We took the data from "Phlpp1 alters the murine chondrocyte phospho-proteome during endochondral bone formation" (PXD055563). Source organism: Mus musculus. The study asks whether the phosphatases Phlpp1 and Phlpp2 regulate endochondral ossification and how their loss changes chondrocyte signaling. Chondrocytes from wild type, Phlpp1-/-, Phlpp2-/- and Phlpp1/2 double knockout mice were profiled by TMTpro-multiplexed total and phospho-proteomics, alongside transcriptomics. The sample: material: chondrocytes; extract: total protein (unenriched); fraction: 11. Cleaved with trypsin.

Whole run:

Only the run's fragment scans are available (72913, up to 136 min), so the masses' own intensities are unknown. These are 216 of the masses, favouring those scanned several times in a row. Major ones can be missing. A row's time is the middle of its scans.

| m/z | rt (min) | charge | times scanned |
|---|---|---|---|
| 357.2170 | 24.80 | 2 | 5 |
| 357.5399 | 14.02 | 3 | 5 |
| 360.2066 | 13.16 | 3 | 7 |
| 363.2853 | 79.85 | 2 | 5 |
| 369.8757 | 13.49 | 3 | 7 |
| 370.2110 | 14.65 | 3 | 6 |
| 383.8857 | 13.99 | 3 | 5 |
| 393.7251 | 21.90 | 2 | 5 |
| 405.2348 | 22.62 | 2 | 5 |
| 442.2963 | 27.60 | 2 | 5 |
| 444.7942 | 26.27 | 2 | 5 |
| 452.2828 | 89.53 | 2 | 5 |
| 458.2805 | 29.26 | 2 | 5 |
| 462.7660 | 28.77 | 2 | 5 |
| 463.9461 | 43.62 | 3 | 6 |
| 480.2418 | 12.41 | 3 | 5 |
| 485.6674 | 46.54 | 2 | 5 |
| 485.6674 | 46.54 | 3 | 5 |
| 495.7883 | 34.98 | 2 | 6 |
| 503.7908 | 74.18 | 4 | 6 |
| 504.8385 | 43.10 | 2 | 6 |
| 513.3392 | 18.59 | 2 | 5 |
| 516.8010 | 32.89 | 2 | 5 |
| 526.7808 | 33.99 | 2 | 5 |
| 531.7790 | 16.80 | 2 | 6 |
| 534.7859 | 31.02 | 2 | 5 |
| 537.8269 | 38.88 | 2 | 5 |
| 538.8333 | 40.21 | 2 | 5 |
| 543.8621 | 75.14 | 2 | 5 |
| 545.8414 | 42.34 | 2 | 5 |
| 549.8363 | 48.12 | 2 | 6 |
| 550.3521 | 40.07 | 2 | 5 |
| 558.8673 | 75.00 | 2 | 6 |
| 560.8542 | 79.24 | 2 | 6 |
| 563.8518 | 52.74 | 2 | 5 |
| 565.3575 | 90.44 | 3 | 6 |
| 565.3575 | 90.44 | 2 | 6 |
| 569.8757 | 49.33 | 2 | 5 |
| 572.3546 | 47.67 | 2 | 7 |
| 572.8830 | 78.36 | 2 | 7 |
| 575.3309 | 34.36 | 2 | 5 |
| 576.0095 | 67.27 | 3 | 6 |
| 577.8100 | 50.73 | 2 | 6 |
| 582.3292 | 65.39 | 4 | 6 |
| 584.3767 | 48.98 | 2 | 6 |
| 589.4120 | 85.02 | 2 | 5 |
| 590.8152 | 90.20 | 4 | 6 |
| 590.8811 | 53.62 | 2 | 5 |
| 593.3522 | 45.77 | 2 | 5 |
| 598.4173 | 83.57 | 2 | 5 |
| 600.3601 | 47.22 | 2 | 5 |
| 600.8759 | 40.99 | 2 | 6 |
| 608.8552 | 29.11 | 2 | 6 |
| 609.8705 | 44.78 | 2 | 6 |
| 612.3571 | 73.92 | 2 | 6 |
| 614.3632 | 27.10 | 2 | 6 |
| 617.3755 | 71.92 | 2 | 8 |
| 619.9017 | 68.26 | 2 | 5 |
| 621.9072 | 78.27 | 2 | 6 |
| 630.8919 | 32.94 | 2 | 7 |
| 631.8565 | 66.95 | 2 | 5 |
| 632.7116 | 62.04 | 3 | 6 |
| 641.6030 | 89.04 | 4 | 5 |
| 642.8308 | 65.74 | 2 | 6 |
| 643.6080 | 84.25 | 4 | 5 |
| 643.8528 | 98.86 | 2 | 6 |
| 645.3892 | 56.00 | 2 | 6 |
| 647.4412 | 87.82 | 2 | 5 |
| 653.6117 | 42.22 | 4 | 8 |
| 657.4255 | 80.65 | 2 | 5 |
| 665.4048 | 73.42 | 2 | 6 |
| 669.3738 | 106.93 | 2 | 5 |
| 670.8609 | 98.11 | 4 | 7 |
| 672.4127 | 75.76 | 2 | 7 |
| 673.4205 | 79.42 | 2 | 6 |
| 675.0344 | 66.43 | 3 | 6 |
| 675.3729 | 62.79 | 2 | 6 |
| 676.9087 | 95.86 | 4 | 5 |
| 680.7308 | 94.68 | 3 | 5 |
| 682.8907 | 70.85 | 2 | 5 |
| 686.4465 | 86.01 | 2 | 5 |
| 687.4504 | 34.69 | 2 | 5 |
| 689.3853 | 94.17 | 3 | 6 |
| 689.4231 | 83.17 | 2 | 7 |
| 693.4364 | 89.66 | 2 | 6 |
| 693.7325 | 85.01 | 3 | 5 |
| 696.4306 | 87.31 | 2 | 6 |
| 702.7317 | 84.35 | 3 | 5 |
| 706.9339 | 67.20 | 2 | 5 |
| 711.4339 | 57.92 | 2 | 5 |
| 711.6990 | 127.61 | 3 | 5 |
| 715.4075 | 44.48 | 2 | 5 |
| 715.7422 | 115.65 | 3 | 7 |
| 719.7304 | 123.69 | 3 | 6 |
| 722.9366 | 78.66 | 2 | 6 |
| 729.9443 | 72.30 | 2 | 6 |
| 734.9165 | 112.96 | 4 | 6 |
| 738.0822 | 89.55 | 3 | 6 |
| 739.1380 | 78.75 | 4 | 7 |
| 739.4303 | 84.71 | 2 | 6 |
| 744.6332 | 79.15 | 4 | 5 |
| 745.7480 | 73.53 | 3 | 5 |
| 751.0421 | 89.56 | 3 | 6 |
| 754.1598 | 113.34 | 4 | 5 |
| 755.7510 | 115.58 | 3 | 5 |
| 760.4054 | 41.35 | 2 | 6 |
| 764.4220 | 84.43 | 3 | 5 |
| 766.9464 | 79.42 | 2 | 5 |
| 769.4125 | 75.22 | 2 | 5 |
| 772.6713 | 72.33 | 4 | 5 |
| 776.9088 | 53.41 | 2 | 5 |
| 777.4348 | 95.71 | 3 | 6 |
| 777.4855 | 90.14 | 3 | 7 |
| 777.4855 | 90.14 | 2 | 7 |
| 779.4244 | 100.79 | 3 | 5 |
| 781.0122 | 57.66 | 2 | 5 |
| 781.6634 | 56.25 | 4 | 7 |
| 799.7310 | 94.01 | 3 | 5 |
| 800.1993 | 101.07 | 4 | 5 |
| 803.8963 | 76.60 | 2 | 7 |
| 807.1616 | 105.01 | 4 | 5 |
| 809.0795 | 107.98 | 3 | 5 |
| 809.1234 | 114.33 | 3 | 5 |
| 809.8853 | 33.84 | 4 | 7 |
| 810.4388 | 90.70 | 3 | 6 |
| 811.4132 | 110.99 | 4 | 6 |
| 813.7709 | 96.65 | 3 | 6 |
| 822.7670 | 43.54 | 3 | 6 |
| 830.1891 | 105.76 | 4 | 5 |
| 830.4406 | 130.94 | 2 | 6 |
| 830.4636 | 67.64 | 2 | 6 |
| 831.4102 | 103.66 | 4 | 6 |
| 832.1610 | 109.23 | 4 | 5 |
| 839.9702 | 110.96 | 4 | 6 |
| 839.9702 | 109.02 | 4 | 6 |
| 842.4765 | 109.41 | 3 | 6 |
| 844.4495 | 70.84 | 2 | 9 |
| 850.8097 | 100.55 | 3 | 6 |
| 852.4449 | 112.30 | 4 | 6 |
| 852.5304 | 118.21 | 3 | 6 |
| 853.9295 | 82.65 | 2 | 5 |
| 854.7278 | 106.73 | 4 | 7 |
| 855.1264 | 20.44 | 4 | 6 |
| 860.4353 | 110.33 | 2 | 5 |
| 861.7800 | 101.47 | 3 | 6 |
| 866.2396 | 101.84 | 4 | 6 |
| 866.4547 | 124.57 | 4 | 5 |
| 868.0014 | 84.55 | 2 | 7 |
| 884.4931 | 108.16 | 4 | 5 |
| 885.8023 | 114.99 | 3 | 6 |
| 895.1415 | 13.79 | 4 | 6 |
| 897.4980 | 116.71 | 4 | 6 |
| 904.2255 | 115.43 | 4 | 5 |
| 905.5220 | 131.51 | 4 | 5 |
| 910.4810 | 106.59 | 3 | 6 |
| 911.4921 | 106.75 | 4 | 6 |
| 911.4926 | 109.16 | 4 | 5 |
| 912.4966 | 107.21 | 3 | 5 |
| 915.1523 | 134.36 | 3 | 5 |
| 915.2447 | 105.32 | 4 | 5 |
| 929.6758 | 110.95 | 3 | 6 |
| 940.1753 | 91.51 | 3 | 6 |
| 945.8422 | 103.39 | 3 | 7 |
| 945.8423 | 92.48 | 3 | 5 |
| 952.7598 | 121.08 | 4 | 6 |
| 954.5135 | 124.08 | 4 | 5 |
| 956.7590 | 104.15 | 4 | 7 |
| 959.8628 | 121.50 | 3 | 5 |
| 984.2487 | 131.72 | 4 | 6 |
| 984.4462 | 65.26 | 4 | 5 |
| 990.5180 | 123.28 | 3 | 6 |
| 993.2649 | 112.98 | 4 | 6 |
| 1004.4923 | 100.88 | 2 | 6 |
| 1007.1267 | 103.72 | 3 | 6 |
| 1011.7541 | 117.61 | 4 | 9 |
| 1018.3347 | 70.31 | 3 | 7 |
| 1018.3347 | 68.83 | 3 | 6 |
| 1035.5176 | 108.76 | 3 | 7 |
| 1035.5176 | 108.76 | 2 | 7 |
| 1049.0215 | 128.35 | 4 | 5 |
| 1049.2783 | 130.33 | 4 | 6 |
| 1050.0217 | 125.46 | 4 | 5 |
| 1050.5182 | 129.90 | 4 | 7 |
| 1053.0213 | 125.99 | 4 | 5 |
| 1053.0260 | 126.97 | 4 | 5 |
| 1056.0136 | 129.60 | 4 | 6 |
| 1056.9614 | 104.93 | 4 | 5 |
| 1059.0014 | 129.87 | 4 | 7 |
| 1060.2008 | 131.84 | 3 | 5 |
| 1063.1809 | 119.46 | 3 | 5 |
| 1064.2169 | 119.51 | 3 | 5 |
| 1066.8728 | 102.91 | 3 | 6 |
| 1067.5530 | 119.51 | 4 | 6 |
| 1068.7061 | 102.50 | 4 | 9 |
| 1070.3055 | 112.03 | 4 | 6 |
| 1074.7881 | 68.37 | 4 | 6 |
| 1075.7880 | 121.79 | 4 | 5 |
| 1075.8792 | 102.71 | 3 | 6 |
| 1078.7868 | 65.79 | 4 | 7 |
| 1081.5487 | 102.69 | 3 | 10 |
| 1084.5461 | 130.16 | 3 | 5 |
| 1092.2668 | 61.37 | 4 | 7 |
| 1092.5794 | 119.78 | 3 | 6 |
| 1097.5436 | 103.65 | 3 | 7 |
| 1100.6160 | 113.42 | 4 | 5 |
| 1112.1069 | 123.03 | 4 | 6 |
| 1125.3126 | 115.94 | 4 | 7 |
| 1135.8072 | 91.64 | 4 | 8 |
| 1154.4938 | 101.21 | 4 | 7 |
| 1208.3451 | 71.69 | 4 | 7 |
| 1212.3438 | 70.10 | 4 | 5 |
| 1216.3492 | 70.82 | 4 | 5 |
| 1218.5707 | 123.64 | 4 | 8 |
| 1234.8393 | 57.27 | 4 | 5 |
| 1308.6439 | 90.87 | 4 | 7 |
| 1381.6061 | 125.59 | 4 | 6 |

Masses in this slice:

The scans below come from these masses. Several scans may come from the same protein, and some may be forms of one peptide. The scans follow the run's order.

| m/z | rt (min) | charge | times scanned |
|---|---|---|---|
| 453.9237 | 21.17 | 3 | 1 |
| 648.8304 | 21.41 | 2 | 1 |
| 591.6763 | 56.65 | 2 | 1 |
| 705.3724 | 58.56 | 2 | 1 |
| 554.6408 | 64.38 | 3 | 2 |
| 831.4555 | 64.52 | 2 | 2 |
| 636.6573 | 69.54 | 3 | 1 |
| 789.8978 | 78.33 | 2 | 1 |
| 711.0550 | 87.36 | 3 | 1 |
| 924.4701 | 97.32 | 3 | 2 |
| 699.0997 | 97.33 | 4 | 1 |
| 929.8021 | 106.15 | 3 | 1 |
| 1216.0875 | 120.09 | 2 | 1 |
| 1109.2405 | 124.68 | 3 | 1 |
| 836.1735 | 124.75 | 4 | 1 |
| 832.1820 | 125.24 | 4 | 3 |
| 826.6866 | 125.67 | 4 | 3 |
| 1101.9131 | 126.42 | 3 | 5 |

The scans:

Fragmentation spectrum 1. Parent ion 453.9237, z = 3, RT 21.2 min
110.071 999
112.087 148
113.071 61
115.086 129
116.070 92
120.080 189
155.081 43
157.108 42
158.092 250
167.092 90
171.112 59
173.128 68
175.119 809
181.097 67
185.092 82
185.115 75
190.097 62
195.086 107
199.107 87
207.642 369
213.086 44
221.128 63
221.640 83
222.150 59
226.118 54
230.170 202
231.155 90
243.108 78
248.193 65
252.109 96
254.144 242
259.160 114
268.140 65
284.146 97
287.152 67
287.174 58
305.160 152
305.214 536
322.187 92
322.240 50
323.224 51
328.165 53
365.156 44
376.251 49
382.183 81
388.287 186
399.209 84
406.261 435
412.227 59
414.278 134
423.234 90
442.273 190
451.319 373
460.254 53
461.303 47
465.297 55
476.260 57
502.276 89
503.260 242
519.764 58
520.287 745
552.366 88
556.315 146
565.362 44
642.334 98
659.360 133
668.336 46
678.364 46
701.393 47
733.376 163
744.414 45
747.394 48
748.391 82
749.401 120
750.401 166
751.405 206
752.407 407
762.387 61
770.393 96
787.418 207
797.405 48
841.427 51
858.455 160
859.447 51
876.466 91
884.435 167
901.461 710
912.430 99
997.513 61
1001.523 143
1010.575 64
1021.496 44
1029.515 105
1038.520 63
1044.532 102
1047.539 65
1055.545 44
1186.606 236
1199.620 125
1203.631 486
Peak assignments: [(110.071, "imm. H"), (175.119, "y1"), (520.287, "y4"), (901.461, "y7-NH3"), (305.214, "intact tag"), (158.092, "y1-NH3"), (503.260, "y4-NH3"), (787.418, "y6-NH3"), (442.273, "b1"), (120.080, "imm. F"), (305.160, "y2-NH3"), (112.087, "imm. R-NH3"), (556.315, "b2"), (414.278, "a1"), (659.360, "y5-NH3"), (322.187, "y2"), (423.234, "y3"), (502.276, "y4-H2O"), (399.209, "NQR internal"), (221.640, "b1²⁺"), (412.227, "b4-NH3²⁺"), (157.108, "y1-H2O")]
Peptide: [TMTpro]-HNQRPTFR
Match probability: 99%
Alternative assignments: none in contention
Source protein: Filamin-A (Flna, Q8BTM8)

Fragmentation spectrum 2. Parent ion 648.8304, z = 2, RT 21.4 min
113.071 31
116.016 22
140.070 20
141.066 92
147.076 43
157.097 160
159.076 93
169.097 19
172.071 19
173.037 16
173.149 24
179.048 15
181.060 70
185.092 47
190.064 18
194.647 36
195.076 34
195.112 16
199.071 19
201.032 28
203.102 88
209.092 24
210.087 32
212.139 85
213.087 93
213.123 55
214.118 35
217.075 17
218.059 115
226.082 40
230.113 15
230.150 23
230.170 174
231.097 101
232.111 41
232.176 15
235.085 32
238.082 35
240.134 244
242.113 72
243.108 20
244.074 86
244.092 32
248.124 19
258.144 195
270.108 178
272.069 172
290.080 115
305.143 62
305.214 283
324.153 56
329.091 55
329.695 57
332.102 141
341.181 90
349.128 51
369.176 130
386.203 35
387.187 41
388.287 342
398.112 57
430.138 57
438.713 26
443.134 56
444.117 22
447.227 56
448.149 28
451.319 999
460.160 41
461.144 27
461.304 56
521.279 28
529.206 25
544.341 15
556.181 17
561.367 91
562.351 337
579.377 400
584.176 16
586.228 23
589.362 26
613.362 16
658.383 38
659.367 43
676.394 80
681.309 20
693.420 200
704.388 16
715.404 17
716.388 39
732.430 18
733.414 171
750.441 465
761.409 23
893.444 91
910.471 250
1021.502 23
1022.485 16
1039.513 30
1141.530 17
Peak assignments: [(451.319, "y1"), (750.441, "y4"), (579.377, "y2"), (562.351, "y2-NH3"), (305.214, "intact tag"), (910.471, "y5"), (240.134, "b3-H2O"), (693.420, "y3"), (258.144, "b3"), (272.069, "EC[Carbamidomethyl]-H2O internal"), (733.414, "y4-NH3"), (157.097, "b2"), (332.102, "C[Carbamidomethyl]GN internal"), (369.176, "b4-H2O"), (218.059, "C[Carbamidomethyl]G internal"), (290.080, "EC[Carbamidomethyl] internal"), (231.097, "TE internal"), (213.087, "TE-H2O internal"), (159.076, "GT internal"), (141.066, "GT-H2O internal"), (893.444, "y5-NH3"), (561.367, "y2-H2O"), (203.102, "TE-CO internal"), (676.394, "y3-NH3"), (447.227, "y5-NH3²⁺"), (460.160, "C[Carbamidomethyl]GNQ internal"), (387.187, "b4"), (1039.513, "y6"), (448.149, "GTEC[Carbamidomethyl] internal"), (461.144, "EC[Carbamidomethyl]GN internal"), (529.206, "b5-H2O"), (230.150, "a3"), (586.228, "b6-H2O"), (1021.502, "y6-H2O"), (243.108, "NQ internal"), (172.071, "GN internal"), (190.064, "C[Carbamidomethyl]G-CO internal"), (732.430, "y4-H2O"), (1022.485, "y6-NH3")]
Peptide: VGTEC[Carbamidomethyl]GNQK[TMTpro]
Match probability: 99%
Alternative assignments: none in contention
Source protein: Filamin-A (Flna, Q8BTM8)

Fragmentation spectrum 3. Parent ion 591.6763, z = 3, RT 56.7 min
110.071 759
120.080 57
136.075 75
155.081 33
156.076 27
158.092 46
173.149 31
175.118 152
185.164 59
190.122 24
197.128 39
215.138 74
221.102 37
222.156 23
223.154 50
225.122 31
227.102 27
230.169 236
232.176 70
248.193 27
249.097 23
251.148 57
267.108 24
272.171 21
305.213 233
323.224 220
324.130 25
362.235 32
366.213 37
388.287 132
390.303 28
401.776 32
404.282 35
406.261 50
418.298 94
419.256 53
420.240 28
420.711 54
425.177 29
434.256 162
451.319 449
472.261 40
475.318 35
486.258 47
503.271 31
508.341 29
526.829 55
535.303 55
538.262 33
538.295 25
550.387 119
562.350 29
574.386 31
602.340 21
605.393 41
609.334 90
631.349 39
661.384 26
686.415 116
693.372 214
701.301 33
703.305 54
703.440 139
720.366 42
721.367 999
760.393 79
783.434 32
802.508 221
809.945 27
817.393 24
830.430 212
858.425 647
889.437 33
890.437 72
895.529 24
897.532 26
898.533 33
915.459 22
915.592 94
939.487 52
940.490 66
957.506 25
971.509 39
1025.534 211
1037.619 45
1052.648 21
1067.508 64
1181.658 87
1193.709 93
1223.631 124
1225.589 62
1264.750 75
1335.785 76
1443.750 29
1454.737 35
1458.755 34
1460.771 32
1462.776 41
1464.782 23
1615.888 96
Peak assignments: [(721.367, "b4"), (110.071, "imm. H"), (858.425, "b5"), (451.319, "y1"), (305.213, "intact tag"), (802.508, "y4"), (693.372, "a4"), (830.430, "a5"), (434.256, "b1"), (703.440, "y3"), (1223.631, "b8"), (550.387, "y2"), (686.415, "y3-NH3"), (915.592, "y5"), (251.148, "HL internal"), (535.303, "b2"), (526.829, "y6²⁺"), (420.711, "b5-H2O²⁺"), (223.154, "HL-CO internal"), (406.261, "a1"), (486.258, "b6²⁺"), (971.509, "b6"), (366.213, "LVH[Oxidation] internal"), (503.271, "HLVH[Oxidation] internal"), (425.177, "TGEH internal"), (661.384, "y9-H2O²⁺"), (324.130, "GEH internal"), (267.108, "EH internal"), (249.097, "EH-H2O internal"), (1052.648, "y6")]
Peptide: [TMTpro]-ETGEHLVH[Oxidation]VK[TMTpro]
Match probability: 90%
Alternative assignments: none in contention
Source protein: Filamin-A (Flna, Q8BTM8)

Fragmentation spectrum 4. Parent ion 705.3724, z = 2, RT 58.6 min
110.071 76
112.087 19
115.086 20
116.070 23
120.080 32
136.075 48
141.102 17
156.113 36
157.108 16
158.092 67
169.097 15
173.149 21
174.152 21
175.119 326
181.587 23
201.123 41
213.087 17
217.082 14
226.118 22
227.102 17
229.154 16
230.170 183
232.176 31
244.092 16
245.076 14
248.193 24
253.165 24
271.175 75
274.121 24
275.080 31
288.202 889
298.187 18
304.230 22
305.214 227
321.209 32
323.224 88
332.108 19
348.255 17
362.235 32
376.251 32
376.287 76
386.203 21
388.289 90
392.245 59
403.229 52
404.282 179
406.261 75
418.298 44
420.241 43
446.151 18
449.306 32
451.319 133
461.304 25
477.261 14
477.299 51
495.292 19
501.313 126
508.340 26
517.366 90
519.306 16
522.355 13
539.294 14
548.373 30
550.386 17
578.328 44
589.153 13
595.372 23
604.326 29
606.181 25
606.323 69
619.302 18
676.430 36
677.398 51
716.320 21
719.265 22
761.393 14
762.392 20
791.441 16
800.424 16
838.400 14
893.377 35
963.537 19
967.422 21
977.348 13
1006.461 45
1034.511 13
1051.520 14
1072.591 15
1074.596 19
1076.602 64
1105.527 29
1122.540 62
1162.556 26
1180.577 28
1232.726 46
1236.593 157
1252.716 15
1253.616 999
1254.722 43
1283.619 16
Peak assignments: [(288.202, "y2"), (175.119, "y1"), (305.214, "intact tag"), (404.282, "b1"), (517.366, "b2"), (376.287, "a1"), (271.175, "y2-NH3"), (158.092, "y1-NH3"), (1122.540, "b7"), (403.229, "y3"), (677.398, "b3"), (1006.461, "y8"), (893.377, "y7"), (386.203, "y3-NH3"), (716.320, "y6-NH3"), (332.108, "SED internal"), (112.087, "imm. R-NH3"), (446.151, "NSED internal"), (619.302, "y5"), (791.441, "b4"), (157.108, "y1-H2O")]
Peptide: [TMTpro]-VLC[Carbamidomethyl]NSEDIR
Match probability: 99%
Alternative assignments: none in contention
Source protein: Filamin-A (Flna, Q8BTM8)

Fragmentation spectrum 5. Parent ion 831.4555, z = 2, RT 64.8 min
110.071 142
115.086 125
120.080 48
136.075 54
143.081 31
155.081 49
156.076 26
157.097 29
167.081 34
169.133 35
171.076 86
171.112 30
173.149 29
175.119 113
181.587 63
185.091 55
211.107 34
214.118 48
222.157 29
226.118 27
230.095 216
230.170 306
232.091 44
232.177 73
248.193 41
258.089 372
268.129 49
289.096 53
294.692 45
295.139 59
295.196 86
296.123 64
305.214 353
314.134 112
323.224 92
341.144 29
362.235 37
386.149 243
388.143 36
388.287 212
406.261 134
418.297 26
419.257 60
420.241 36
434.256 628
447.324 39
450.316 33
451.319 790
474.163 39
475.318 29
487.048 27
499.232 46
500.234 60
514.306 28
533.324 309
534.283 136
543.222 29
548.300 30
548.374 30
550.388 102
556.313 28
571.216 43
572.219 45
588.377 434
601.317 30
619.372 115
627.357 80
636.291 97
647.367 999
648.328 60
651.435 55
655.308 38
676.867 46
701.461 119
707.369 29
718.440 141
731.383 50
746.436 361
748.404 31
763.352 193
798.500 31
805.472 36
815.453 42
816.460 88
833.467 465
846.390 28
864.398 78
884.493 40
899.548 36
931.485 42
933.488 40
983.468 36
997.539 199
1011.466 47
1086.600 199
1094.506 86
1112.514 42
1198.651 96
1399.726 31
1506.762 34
Peak assignments: [(451.319, "y1"), (305.214, "intact tag"), (763.352, "b4"), (534.283, "b2"), (550.388, "y2"), (1094.506, "b7-H2O"), (864.398, "b5"), (648.328, "b3"), (419.257, "b1"), (651.435, "y3"), (120.080, "imm. F"), (1011.466, "b6"), (1112.514, "b7"), (899.548, "y5"), (983.468, "a6"), (798.500, "y4"), (846.390, "b5-H2O")]
Peptide: [TMTpro]-NDNDTFTVK[TMTpro]
Match probability: 99%
Alternative assignments: none in contention
Source protein: Filamin-A (Flna, Q8BTM8) (or a close relative)
Apparently also in the isolation window: [TMTpro]-EVNVSPC[Carbamidomethyl]PTDPC[Carbamidomethyl]QLHK[TMTpro], charge 3, m/z 830.43; its peaks: b2 533.324, y2 588.377, b3 647.367, y3 701.461, b4 746.436, b5 833.467, y6 1086.600, y9 1399.726

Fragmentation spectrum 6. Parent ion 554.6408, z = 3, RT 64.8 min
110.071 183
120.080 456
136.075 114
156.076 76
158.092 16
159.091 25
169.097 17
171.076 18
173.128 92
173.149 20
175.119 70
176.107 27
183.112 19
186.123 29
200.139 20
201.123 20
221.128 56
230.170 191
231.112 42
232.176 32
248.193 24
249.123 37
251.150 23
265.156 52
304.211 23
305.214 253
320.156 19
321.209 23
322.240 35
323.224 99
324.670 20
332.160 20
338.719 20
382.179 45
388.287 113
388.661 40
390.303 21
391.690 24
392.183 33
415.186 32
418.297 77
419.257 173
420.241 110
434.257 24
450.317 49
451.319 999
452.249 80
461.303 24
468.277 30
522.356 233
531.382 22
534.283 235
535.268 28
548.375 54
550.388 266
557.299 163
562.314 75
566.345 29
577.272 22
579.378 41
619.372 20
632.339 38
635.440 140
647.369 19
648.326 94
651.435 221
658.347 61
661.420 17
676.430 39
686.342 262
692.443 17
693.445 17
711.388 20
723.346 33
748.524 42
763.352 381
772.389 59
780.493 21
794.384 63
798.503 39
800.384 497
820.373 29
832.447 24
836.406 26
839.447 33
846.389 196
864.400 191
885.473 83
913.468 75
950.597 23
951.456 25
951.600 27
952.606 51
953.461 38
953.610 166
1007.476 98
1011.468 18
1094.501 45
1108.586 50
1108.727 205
Same neutral mass as scan 5, in a different charge state and at about the same time. Shared peaks include that scan's b3, b4, b5, b6, y1, y2, y3 and y4.
Peak assignments: [(451.319, "y1"), (120.080, "imm. F"), (763.352, "b4"), (550.388, "y2"), (305.214, "intact tag"), (534.283, "b2"), (651.435, "y3"), (846.389, "b5-H2O"), (864.400, "b5"), (419.257, "b1"), (648.326, "b3"), (1094.501, "b7-H2O"), (798.503, "y4"), (836.406, "a5"), (780.493, "y4-H2O"), (1011.468, "b6")]
Peptide: [TMTpro]-NDNDTFTVK[TMTpro]
Match probability: 90%
Alternative assignments: none in contention
Source protein: Filamin-A (Flna, Q8BTM8) (or a close relative)

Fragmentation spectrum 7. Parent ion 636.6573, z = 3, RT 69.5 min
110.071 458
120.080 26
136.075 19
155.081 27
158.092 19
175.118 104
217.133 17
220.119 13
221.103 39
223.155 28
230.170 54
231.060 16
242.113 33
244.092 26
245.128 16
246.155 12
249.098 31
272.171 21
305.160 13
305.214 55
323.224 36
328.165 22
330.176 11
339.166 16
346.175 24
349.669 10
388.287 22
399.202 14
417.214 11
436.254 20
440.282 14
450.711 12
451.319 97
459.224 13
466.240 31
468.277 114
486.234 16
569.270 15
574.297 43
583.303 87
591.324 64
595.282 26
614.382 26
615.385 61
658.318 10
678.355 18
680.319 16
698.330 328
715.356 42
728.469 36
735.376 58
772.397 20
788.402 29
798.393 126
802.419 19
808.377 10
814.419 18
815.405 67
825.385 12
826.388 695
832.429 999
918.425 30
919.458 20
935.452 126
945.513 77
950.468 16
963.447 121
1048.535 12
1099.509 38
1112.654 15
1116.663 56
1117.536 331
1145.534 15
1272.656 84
Peak assignments: [(832.429, "y8"), (826.388, "b4"), (110.071, "imm. H"), (698.330, "b3"), (798.393, "a4"), (935.452, "a5"), (963.447, "b5"), (468.277, "b1"), (175.118, "y1"), (583.303, "b2"), (945.513, "y9"), (815.405, "y8-NH3"), (591.324, "y5"), (735.376, "y7"), (305.214, "intact tag"), (574.297, "y5-NH3"), (242.113, "PGS internal"), (155.081, "PG internal"), (120.080, "imm. F"), (244.092, "DQ internal"), (346.175, "PFT internal"), (328.165, "PFT-H2O internal"), (136.075, "imm. Y"), (158.092, "y1-NH3"), (814.419, "y8-H2O"), (678.355, "y6"), (217.133, "PF-CO internal"), (486.234, "PGSPF internal"), (680.319, "b3-H2O"), (339.166, "PGSP internal"), (231.060, "N[Deamidated]D internal"), (245.128, "PF internal"), (440.282, "a1"), (246.155, "y2"), (417.214, "PFTA internal"), (330.176, "y3-NH3"), (808.377, "b4-H2O")]
Peptide: [TMTpro]-YN[Deamidated]DQHIPGSPFTAR
Match probability: 99%
Alternative assignments: none in contention
Source protein: Filamin-A (Flna, Q8BTM8)

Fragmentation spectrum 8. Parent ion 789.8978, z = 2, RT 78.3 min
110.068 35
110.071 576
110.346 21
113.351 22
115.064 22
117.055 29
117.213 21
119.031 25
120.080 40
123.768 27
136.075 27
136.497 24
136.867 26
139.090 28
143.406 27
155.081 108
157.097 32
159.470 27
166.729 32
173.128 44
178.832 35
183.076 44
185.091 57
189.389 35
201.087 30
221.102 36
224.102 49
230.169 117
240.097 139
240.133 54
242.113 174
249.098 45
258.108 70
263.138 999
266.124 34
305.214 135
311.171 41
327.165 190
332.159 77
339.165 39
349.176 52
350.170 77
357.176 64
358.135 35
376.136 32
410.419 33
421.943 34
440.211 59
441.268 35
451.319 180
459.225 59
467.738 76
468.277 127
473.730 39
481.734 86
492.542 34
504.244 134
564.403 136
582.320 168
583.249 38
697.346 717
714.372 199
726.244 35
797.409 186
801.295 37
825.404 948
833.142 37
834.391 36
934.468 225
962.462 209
Peak assignments: [(263.138, "y2"), (825.404, "b4"), (697.346, "b3"), (110.071, "imm. H"), (934.468, "a5"), (962.462, "b5"), (797.409, "a4"), (242.113, "PGS internal"), (582.320, "b2"), (305.214, "intact tag"), (504.244, "y5"), (468.277, "b1"), (155.081, "PG internal"), (481.734, "b5²⁺"), (350.170, "y3"), (332.159, "y3-H2O"), (185.091, "SP internal"), (224.102, "PGS-H2O internal"), (120.080, "imm. F"), (339.165, "PGSP internal"), (358.135, "NDQ internal"), (266.124, "QH internal"), (157.097, "SP-CO internal"), (136.075, "imm. Y")]
Peptide: [TMTpro]-YNDQHIPGSPF
Match probability: 99%
Alternative assignments: none in contention
Source protein: Filamin-A (Flna, Q8BTM8)

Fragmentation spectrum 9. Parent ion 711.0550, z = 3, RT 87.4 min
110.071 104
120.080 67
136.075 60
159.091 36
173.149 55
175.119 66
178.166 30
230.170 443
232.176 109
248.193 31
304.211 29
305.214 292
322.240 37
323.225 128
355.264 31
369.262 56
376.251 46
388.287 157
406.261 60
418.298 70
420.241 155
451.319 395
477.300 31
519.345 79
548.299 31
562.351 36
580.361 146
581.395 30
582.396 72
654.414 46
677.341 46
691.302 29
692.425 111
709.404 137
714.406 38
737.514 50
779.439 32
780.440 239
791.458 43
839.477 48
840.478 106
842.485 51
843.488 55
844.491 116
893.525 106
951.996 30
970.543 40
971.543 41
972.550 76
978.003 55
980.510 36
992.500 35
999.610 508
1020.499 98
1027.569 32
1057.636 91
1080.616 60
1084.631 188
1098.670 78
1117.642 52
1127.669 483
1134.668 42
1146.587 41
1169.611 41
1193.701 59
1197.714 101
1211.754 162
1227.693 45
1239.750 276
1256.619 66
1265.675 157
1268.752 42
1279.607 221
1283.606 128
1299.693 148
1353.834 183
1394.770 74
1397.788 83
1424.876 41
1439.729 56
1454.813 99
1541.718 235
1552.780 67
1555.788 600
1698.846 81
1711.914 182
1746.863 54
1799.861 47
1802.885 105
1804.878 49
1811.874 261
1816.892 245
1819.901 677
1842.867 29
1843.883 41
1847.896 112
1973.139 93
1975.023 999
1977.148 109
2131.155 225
Peak assignments: [(451.319, "y1"), (305.214, "intact tag"), (2131.155, "parent"), (1711.914, "y15"), (420.241, "b1"), (692.425, "y4"), (1454.813, "y12"), (1397.788, "y11"), (1439.729, "b12"), (677.341, "b4"), (1227.693, "y9"), (1027.569, "y7"), (548.299, "b3")]
Peptide: [TMTpro]-DAGEGGLSLAIEGPSK[TMTpro] with a sodium ion in place of a proton (+21.982 Da); the site is not settled
Match probability: 35%
Alternative assignments: none in contention
Source protein: Filamin-A (Flna, Q8BTM8), if the peptide is right

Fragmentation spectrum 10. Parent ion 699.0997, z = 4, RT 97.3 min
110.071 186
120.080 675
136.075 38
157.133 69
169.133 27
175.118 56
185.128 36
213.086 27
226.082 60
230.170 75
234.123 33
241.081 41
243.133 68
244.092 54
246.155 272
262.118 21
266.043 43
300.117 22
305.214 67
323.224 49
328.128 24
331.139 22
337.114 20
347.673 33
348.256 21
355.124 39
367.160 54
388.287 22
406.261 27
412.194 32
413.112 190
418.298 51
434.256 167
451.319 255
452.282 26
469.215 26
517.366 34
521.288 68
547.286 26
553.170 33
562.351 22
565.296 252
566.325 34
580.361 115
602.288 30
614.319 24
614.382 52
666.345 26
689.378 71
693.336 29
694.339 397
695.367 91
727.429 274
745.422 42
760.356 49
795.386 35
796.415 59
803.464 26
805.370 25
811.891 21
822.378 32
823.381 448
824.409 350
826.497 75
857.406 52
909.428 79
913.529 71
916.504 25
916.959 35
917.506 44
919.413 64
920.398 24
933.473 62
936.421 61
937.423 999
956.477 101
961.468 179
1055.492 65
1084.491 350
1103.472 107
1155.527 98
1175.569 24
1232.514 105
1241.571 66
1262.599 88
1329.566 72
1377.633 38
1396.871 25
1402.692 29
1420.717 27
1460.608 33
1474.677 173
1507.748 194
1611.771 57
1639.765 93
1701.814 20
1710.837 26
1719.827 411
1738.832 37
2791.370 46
Peak assignments: none made
Peptide: no peptide assigned

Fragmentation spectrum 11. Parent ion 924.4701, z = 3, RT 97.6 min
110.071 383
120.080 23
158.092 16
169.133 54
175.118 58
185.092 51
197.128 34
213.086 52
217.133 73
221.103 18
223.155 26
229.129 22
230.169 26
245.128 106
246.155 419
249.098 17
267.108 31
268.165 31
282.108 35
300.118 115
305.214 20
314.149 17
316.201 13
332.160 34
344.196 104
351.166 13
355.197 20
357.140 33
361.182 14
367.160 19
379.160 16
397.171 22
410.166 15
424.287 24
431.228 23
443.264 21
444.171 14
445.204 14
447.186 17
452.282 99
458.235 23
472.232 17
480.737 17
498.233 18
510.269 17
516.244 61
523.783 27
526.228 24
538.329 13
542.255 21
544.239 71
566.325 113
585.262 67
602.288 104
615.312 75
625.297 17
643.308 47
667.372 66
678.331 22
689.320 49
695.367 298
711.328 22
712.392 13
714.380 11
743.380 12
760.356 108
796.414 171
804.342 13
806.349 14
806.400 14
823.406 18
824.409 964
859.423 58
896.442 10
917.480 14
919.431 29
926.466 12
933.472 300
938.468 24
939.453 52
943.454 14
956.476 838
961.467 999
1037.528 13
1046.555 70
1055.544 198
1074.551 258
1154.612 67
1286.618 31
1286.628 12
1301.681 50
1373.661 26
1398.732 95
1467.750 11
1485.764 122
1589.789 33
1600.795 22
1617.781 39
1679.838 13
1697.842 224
Peak assignments: [(961.467, "b5"), (824.409, "b4"), (956.476, "y10"), (246.155, "y2"), (110.071, "imm. H"), (933.472, "a5"), (695.367, "b3"), (1074.551, "b6"), (1697.842, "y17"), (1055.544, "y11"), (796.414, "a4"), (1485.764, "y15"), (300.118, "PDS internal"), (566.325, "b2"), (760.356, "y8"), (245.128, "PF internal"), (602.288, "y6"), (344.196, "PFV internal"), (452.282, "b1"), (1398.732, "y14"), (217.133, "PF-CO internal"), (544.239, "PDSPF internal"), (1046.555, "a6"), (585.262, "y6-NH3"), (1154.612, "y12"), (667.372, "a3"), (859.423, "y9"), (175.118, "y1"), (169.133, "VP-CO internal"), (213.086, "PD internal"), (939.453, "y10-NH3"), (185.092, "SP internal"), (1301.681, "y13"), (689.320, "y7"), (643.308, "PDSPFV internal"), (1617.781, "b11"), (282.108, "PDS-H2O internal"), (197.128, "VP internal"), (332.160, "SPF internal"), (357.140, "PSGD internal"), (1589.789, "a11"), (267.108, "EH internal"), (268.165, "PVA internal"), (1373.661, "b9"), (424.287, "a1"), (938.468, "y10-H2O"), (120.080, "imm. F"), (431.228, "SPFV internal"), (229.129, "y2-NH3"), (1600.795, "y16"), (397.171, "PDSP internal"), (443.264, "PFVV internal"), (305.214, "intact tag"), (355.197, "PVAS internal"), (447.186, "DSPF internal"), (314.149, "SPF-H2O internal"), (249.098, "EH-H2O internal"), (472.232, "b5-H2O²⁺"), (158.092, "y1-NH3"), (943.454, "b5-H2O"), (361.182, "y3"), (806.400, "b4-H2O"), (1037.528, "y11-H2O"), (1679.838, "y17-H2O"), (538.329, "a2"), (1286.628, "b8"), (743.380, "y15²⁺"), (1467.750, "y15-H2O")]
Peptide: [TMTpro]-FNEEHIPDSPFVVPVASPSGDAR
Match probability: 99%
Alternative assignments: none in contention
Source protein: Filamin-A (Flna, Q8BTM8)

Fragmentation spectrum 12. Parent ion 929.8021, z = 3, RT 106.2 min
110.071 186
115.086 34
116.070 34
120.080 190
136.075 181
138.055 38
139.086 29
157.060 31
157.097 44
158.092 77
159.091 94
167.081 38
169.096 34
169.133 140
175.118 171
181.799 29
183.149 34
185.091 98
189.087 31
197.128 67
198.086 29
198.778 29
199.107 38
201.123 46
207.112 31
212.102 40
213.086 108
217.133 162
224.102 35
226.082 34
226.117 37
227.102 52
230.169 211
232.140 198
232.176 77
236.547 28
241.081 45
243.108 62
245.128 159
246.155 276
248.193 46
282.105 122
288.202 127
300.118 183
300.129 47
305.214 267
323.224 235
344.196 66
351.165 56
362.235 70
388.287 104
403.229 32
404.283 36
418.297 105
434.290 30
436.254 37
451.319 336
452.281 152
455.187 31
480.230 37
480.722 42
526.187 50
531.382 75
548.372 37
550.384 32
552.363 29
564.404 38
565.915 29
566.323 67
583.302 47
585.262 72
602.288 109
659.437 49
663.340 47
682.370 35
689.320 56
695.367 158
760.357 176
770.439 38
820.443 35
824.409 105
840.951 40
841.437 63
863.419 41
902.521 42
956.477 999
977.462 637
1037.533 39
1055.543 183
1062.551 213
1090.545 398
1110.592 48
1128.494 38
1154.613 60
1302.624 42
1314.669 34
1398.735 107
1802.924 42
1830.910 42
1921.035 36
Relative to scan 11, this peptide measures about 16.00 Da heavier. Shared peaks include scan 11's y2, y6, y7, y8, y10, y11, y12 and y14. Moved by the same mass: scan 11's b5 to 977.462, b6 to 1090.545, b8 to 1302.624.
Peak assignments: [(956.477, "y10"), (977.462, "b5"), (1090.545, "b6"), (246.155, "y2"), (305.214, "intact tag"), (1062.551, "a6"), (120.080, "imm. F"), (110.071, "imm. H"), (1055.543, "y11"), (300.118, "PDS internal"), (760.357, "y8"), (175.118, "y1"), (217.133, "PF-CO internal"), (245.128, "PF internal"), (695.367, "b3"), (452.281, "b1"), (169.133, "VP-CO internal"), (602.288, "y6"), (213.086, "PD internal"), (1398.735, "y14"), (824.409, "b4"), (185.091, "SP internal"), (158.092, "y1-NH3"), (585.262, "y6-NH3"), (566.323, "b2"), (197.128, "VP internal"), (344.196, "PFV internal"), (1154.613, "y12"), (689.320, "y7"), (526.187, "NEEH[Oxidation] internal"), (157.097, "SP-CO internal"), (1302.624, "b8"), (480.722, "b5-NH3²⁺"), (1037.533, "y11-H2O"), (167.081, "SP-H2O internal"), (480.230, "b5-H2O²⁺")]
Peptide: [TMTpro]-FNEEH[Oxidation]IPDSPFVVPVASPSGDAR
Match probability: 90%
Alternative assignments: none in contention
Source protein: Filamin-A (Flna, Q8BTM8)

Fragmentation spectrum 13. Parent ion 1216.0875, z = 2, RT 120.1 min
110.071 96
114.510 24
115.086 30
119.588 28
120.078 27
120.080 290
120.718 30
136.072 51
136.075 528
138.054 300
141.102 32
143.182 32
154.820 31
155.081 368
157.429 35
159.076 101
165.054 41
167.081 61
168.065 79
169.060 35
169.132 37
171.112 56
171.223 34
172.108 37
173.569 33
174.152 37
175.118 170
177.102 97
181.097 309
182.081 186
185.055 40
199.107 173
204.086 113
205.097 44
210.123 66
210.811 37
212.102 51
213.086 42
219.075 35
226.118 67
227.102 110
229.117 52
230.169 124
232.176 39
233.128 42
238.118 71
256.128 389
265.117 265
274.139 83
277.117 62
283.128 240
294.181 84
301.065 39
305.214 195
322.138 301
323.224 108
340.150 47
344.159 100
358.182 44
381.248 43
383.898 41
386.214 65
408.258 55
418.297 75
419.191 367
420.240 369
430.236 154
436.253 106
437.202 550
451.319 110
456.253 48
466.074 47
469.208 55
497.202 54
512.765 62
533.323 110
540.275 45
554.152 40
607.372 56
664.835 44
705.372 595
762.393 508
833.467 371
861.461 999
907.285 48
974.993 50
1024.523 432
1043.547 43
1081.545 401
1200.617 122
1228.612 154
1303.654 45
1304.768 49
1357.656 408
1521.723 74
Peak assignments: [(861.461, "b6"), (705.372, "b4"), (437.202, "y4"), (136.075, "imm. Y"), (762.393, "b5"), (1024.523, "b7"), (1357.656, "b10"), (1081.545, "b8"), (256.128, "PGT internal"), (833.467, "a6"), (420.240, "b1"), (155.081, "PG internal"), (419.191, "y4-H2O"), (181.097, "PT-H2O internal"), (322.138, "y3-H2O"), (120.080, "imm. F"), (265.117, "y2-H2O"), (283.128, "y2"), (305.214, "intact tag"), (182.081, "y1"), (199.107, "PT internal"), (1228.612, "b9"), (1200.617, "a9"), (533.323, "b2"), (159.076, "GT internal"), (177.102, "GF-CO internal"), (238.118, "PGT-H2O internal"), (277.117, "FE internal"), (171.112, "LG internal"), (497.202, "YGFE internal"), (340.150, "y3"), (205.097, "GF internal")]
Peptide: [TMTpro]-DLGDGVYGFEYYPTIPGTY
Match probability: 99%
Alternative assignments: none in contention
Source protein: Filamin-A (Flna, Q8BTM8)

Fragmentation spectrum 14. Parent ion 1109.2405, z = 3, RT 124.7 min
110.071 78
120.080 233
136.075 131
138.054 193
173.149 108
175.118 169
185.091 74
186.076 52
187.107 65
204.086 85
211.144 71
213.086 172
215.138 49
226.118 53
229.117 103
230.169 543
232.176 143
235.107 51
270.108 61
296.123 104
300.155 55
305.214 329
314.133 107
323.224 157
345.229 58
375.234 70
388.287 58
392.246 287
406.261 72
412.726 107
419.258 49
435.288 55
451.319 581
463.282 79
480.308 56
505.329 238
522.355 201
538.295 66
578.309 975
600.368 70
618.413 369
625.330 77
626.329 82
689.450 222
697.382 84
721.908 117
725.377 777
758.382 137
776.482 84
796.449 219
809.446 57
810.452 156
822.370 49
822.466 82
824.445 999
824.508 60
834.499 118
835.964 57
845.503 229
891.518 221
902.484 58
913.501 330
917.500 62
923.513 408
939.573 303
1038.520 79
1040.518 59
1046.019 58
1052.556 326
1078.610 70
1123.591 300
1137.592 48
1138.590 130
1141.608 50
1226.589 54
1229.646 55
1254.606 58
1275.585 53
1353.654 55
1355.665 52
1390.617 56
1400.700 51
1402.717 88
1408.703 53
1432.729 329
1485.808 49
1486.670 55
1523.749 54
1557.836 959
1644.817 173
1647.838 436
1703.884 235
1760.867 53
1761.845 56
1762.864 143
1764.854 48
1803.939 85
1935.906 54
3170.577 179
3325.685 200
Peak assignments: [(824.445, "b5"), (578.309, "b3"), (725.377, "b4"), (451.319, "y1"), (923.513, "b6"), (305.214, "intact tag"), (1432.729, "y11"), (1052.556, "b7"), (1123.591, "b8"), (392.246, "b1"), (505.329, "y2-NH3"), (1703.884, "y14"), (120.080, "imm. F"), (891.518, "y6"), (796.449, "a5"), (522.355, "y2"), (3325.685, "parent"), (1762.864, "b15-H2O"), (834.499, "y5"), (229.117, "VE internal"), (697.382, "a4"), (463.282, "b2"), (185.091, "PS internal"), (187.107, "SV internal"), (435.288, "a2"), (300.155, "VEA internal"), (1523.749, "b12"), (235.107, "FS internal"), (1141.608, "y8"), (215.138, "TL internal")]
Peptide: [TMTpro]-SADFVVEAIGDDVGTLGFSVEGPSQAK[TMTpro] and a sodium ion in place of a proton (+21.982 Da), position not fixed by the fragments
Match probability: 90%
Alternative assignments: none in contention
Source protein: Filamin-A (Flna, Q8BTM8)

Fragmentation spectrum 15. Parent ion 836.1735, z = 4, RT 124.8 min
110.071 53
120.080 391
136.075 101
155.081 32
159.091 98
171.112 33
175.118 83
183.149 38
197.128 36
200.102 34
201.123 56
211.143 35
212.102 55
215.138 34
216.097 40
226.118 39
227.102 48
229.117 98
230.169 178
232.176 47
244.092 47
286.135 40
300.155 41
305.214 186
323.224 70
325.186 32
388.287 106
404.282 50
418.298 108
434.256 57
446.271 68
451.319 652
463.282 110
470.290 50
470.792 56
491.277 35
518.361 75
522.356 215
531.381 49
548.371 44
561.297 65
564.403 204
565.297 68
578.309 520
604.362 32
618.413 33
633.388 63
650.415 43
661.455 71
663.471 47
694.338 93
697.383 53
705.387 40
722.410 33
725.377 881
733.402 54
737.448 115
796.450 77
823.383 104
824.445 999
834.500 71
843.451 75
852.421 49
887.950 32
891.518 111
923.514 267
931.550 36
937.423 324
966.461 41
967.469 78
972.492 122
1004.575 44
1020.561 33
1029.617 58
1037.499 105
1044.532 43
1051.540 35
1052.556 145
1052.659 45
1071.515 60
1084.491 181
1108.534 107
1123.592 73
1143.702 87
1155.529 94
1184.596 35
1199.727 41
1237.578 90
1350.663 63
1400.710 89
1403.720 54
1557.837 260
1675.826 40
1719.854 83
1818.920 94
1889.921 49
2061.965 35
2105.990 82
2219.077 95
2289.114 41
Peak assignments: none made
Peptide: unassigned

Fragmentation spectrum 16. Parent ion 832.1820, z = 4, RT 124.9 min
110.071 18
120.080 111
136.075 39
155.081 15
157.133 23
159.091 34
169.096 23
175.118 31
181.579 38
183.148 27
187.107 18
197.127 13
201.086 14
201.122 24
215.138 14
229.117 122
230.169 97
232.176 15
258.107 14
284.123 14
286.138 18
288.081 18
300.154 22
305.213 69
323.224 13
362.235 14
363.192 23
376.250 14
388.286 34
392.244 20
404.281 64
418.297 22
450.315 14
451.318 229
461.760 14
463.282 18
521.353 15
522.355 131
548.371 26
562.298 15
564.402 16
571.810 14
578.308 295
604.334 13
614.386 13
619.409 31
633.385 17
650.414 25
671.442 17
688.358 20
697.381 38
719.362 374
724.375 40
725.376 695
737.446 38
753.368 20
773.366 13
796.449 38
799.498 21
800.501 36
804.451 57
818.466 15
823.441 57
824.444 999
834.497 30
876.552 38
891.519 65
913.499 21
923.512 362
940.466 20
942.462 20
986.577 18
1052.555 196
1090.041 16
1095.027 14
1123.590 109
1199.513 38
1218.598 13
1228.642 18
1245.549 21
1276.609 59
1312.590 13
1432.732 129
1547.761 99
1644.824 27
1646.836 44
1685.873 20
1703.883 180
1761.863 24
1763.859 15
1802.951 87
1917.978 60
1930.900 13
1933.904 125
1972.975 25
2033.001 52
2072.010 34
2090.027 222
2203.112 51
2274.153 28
The same neutral mass as scan 14, in a different charge state and at about the same time. Recurring here: that scan's b7, b8, y1, y2, y5, y6, y11 and y14.
Peak assignments: [(824.444, "b5"), (725.376, "b4"), (923.512, "b6"), (578.308, "b3"), (451.318, "y1"), (2090.027, "y18"), (1052.555, "b7"), (1703.883, "y14"), (522.355, "y2"), (1432.732, "y11"), (229.117, "VE internal"), (120.080, "imm. F"), (1123.590, "b8"), (1802.951, "y15"), (305.213, "intact tag"), (891.519, "y6"), (1917.978, "y16"), (2033.001, "y17"), (2203.112, "y19"), (737.446, "y4"), (796.449, "a5"), (697.381, "a4"), (2072.010, "y18-H2O"), (834.497, "y5"), (2274.153, "y20"), (650.414, "y3"), (201.122, "VE-CO internal"), (169.096, "SV-H2O internal"), (300.154, "VEA internal"), (688.358, "y10²⁺"), (392.244, "b1"), (1685.873, "y14-H2O"), (187.107, "SV internal"), (463.282, "b2"), (1228.642, "y9"), (288.081, "GDD internal"), (286.138, "IGD internal"), (633.385, "y3-NH3"), (562.298, "y8-H2O²⁺"), (155.081, "GP internal"), (201.086, "EA internal"), (215.138, "TL internal"), (197.127, "TL-H2O internal")]
Peptide: [TMTpro]-SADFVVEAIGDDVGTLGFSVEGPSQAK[TMTpro] plus a sodium ion in place of a proton (+21.982 Da), site not determined
Match probability: 90%
Alternative assignments: none in contention
Source protein: Filamin-A (Flna, Q8BTM8)

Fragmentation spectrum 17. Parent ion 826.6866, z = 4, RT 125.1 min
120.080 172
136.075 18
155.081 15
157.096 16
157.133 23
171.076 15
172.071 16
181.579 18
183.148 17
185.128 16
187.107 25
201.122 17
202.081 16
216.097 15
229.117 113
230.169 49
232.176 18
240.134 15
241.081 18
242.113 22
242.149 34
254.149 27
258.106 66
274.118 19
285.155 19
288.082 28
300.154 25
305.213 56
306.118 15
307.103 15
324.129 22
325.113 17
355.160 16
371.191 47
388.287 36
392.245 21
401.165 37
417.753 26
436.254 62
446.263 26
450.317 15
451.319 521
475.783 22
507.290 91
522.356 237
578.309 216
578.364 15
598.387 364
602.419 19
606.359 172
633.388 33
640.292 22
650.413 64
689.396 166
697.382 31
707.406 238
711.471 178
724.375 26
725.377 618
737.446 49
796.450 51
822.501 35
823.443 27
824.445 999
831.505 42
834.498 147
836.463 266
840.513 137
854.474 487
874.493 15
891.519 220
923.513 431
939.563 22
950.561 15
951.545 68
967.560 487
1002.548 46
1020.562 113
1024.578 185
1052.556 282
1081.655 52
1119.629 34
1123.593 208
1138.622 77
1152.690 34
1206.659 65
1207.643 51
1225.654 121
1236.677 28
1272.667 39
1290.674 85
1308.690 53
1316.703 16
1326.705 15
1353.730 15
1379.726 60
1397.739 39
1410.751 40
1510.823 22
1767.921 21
Relative to scan 16, the neutral mass is about 21.98 Da lighter. The peaks in common include that scan's b7, b8, y1, y2, y3, y4, y5 and y6. Moved by the same mass: that scan's y9 to 1206.659, y11 to 1410.751.
Peak assignments: [(824.445, "b5"), (725.377, "b4"), (451.319, "y1"), (923.513, "b6"), (1052.556, "b7"), (522.356, "y2"), (891.519, "y6"), (578.309, "b3"), (1123.593, "b8"), (120.080, "imm. F"), (834.498, "y5"), (229.117, "VE internal"), (1020.562, "y7"), (1206.659, "y9"), (650.413, "y3"), (305.213, "intact tag"), (796.450, "a5"), (737.446, "y4"), (371.191, "EAIG internal"), (1002.548, "y7-H2O"), (1410.751, "y11"), (401.165, "IGDD internal"), (242.149, "AIG internal"), (1119.629, "y8"), (633.388, "y3-NH3"), (697.382, "a4"), (1236.677, "b9"), (288.082, "GDD internal"), (417.753, "y5²⁺"), (446.263, "y6²⁺"), (300.154, "VEA internal"), (187.107, "SV internal"), (157.133, "AI-CO internal"), (242.113, "GPS internal"), (392.245, "b1"), (201.122, "VE-CO internal"), (157.096, "VG internal"), (185.128, "AI internal"), (1353.730, "y10"), (874.493, "y6-NH3"), (155.081, "GP internal"), (216.097, "SQ internal")]
Peptide: [TMTpro]-SADFVVEAIGDDVGTLGFSVEGPSQAK[TMTpro]
Match probability: 99%
Alternative assignments: none in contention
Source protein: Filamin-A (Flna, Q8BTM8)

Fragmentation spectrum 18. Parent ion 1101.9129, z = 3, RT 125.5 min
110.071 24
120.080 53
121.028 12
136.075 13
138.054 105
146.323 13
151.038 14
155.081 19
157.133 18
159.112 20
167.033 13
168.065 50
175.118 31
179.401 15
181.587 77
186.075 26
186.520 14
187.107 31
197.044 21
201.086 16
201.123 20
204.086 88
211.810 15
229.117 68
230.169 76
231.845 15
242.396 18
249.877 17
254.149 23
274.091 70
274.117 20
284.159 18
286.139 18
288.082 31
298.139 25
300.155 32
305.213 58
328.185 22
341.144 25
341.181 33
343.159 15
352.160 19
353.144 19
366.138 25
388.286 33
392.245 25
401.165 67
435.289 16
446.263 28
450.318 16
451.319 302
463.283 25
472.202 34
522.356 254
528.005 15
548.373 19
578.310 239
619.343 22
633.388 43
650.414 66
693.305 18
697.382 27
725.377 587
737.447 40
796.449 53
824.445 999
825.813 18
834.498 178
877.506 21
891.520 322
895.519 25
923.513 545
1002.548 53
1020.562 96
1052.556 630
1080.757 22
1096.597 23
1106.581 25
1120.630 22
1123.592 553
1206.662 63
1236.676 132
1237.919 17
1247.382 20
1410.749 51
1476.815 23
Same neutral mass as scan 17, at another charge and at about the same time. Shared peaks include that scan's y3, y4, y5, y6, y6²⁺, y7, y9 and y11.
Peak assignments: [(824.445, "b5"), (1052.556, "b7"), (725.377, "b4"), (1123.592, "b8"), (923.513, "b6"), (891.520, "y6"), (451.319, "y1"), (522.356, "y2"), (578.310, "b3"), (834.498, "y5"), (1236.676, "b9"), (1020.562, "y7"), (229.117, "VE internal"), (401.165, "IGDD internal"), (650.414, "y3"), (1206.662, "y9"), (305.213, "intact tag"), (796.449, "a5"), (120.080, "imm. F"), (1002.548, "y7-H2O"), (1410.749, "y11"), (633.388, "y3-NH3"), (737.447, "y4"), (300.155, "VEA internal"), (288.082, "GDD internal"), (187.107, "SV internal"), (446.263, "y6²⁺"), (697.382, "a4"), (463.283, "b2"), (895.519, "a6"), (392.245, "b1"), (328.185, "VVE internal"), (159.112, "SV-CO internal"), (201.123, "VE-CO internal"), (155.081, "GP internal"), (286.139, "IGD internal"), (435.289, "a2"), (201.086, "EA internal")]
Peptide: [TMTpro]-SADFVVEAIGDDVGTLGFSVEGPSQAK[TMTpro]
Match probability: 99%
Alternative assignments: none in contention
Source protein: Filamin-A (Flna, Q8BTM8)

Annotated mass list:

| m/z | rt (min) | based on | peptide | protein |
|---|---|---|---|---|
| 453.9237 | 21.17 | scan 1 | [TMTpro]-HNQRPTFR | Flna |
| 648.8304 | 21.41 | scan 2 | VGTEC[Carbamidomethyl]GNQK[TMTpro] | Flna |
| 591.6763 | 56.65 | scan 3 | [TMTpro]-ETGEHLVH[Oxidation]VK[TMTpro] | Flna |
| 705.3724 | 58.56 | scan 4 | [TMTpro]-VLC[Carbamidomethyl]NSEDIR | Flna |
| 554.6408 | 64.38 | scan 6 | [TMTpro]-NDNDTFTVK[TMTpro] | Flna (or a close relative) |
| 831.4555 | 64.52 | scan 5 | [TMTpro]-NDNDTFTVK[TMTpro] | Flna (or a close relative) |
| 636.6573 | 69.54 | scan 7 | [TMTpro]-YN[Deamidated]DQHIPGSPFTAR | Flna |
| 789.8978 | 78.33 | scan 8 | [TMTpro]-YNDQHIPGSPF | Flna |
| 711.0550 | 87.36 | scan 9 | [TMTpro]-DAGEGGLSLAIEGPSK[TMTpro] with a sodium ion in place of a proton (+21.982 Da) (unlocalised) (only a guess) | Flna, if the peptide is right |
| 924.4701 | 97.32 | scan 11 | [TMTpro]-FNEEHIPDSPFVVPVASPSGDAR | Flna |
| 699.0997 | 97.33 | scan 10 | not assigned | - |
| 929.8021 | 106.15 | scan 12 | [TMTpro]-FNEEH[Oxidation]IPDSPFVVPVASPSGDAR | Flna |
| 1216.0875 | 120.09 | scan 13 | [TMTpro]-DLGDGVYGFEYYPTIPGTY | Flna |
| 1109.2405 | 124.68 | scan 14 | [TMTpro]-SADFVVEAIGDDVGTLGFSVEGPSQAK[TMTpro] plus a sodium ion in place of a proton (+21.982 Da), site not determined | Flna |
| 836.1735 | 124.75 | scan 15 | not assigned | - |
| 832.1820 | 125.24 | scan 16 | [TMTpro]-SADFVVEAIGDDVGTLGFSVEGPSQAK[TMTpro] + a sodium ion in place of a proton (+21.982 Da) (site open) | Flna |
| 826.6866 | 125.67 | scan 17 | [TMTpro]-SADFVVEAIGDDVGTLGFSVEGPSQAK[TMTpro] | Flna |
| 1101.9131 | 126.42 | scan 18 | [TMTpro]-SADFVVEAIGDDVGTLGFSVEGPSQAK[TMTpro] | Flna |

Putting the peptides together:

- Scans 1, 2, 3, 4, 5, 6, 7, 8, 11, 12, 13, 14, 16, 17 and 18: 10 peptides of Filamin-A (Flna, Q8BTM8). These scans cover residues 93-100, 532-550, 570-578, 594-620, 647-655, 829-837, 1938-1951, 2015-2024 and 2311-2333 of its 2647 residues. 1 of the peptides could also come from a close relative. Scan 9 may belong here too.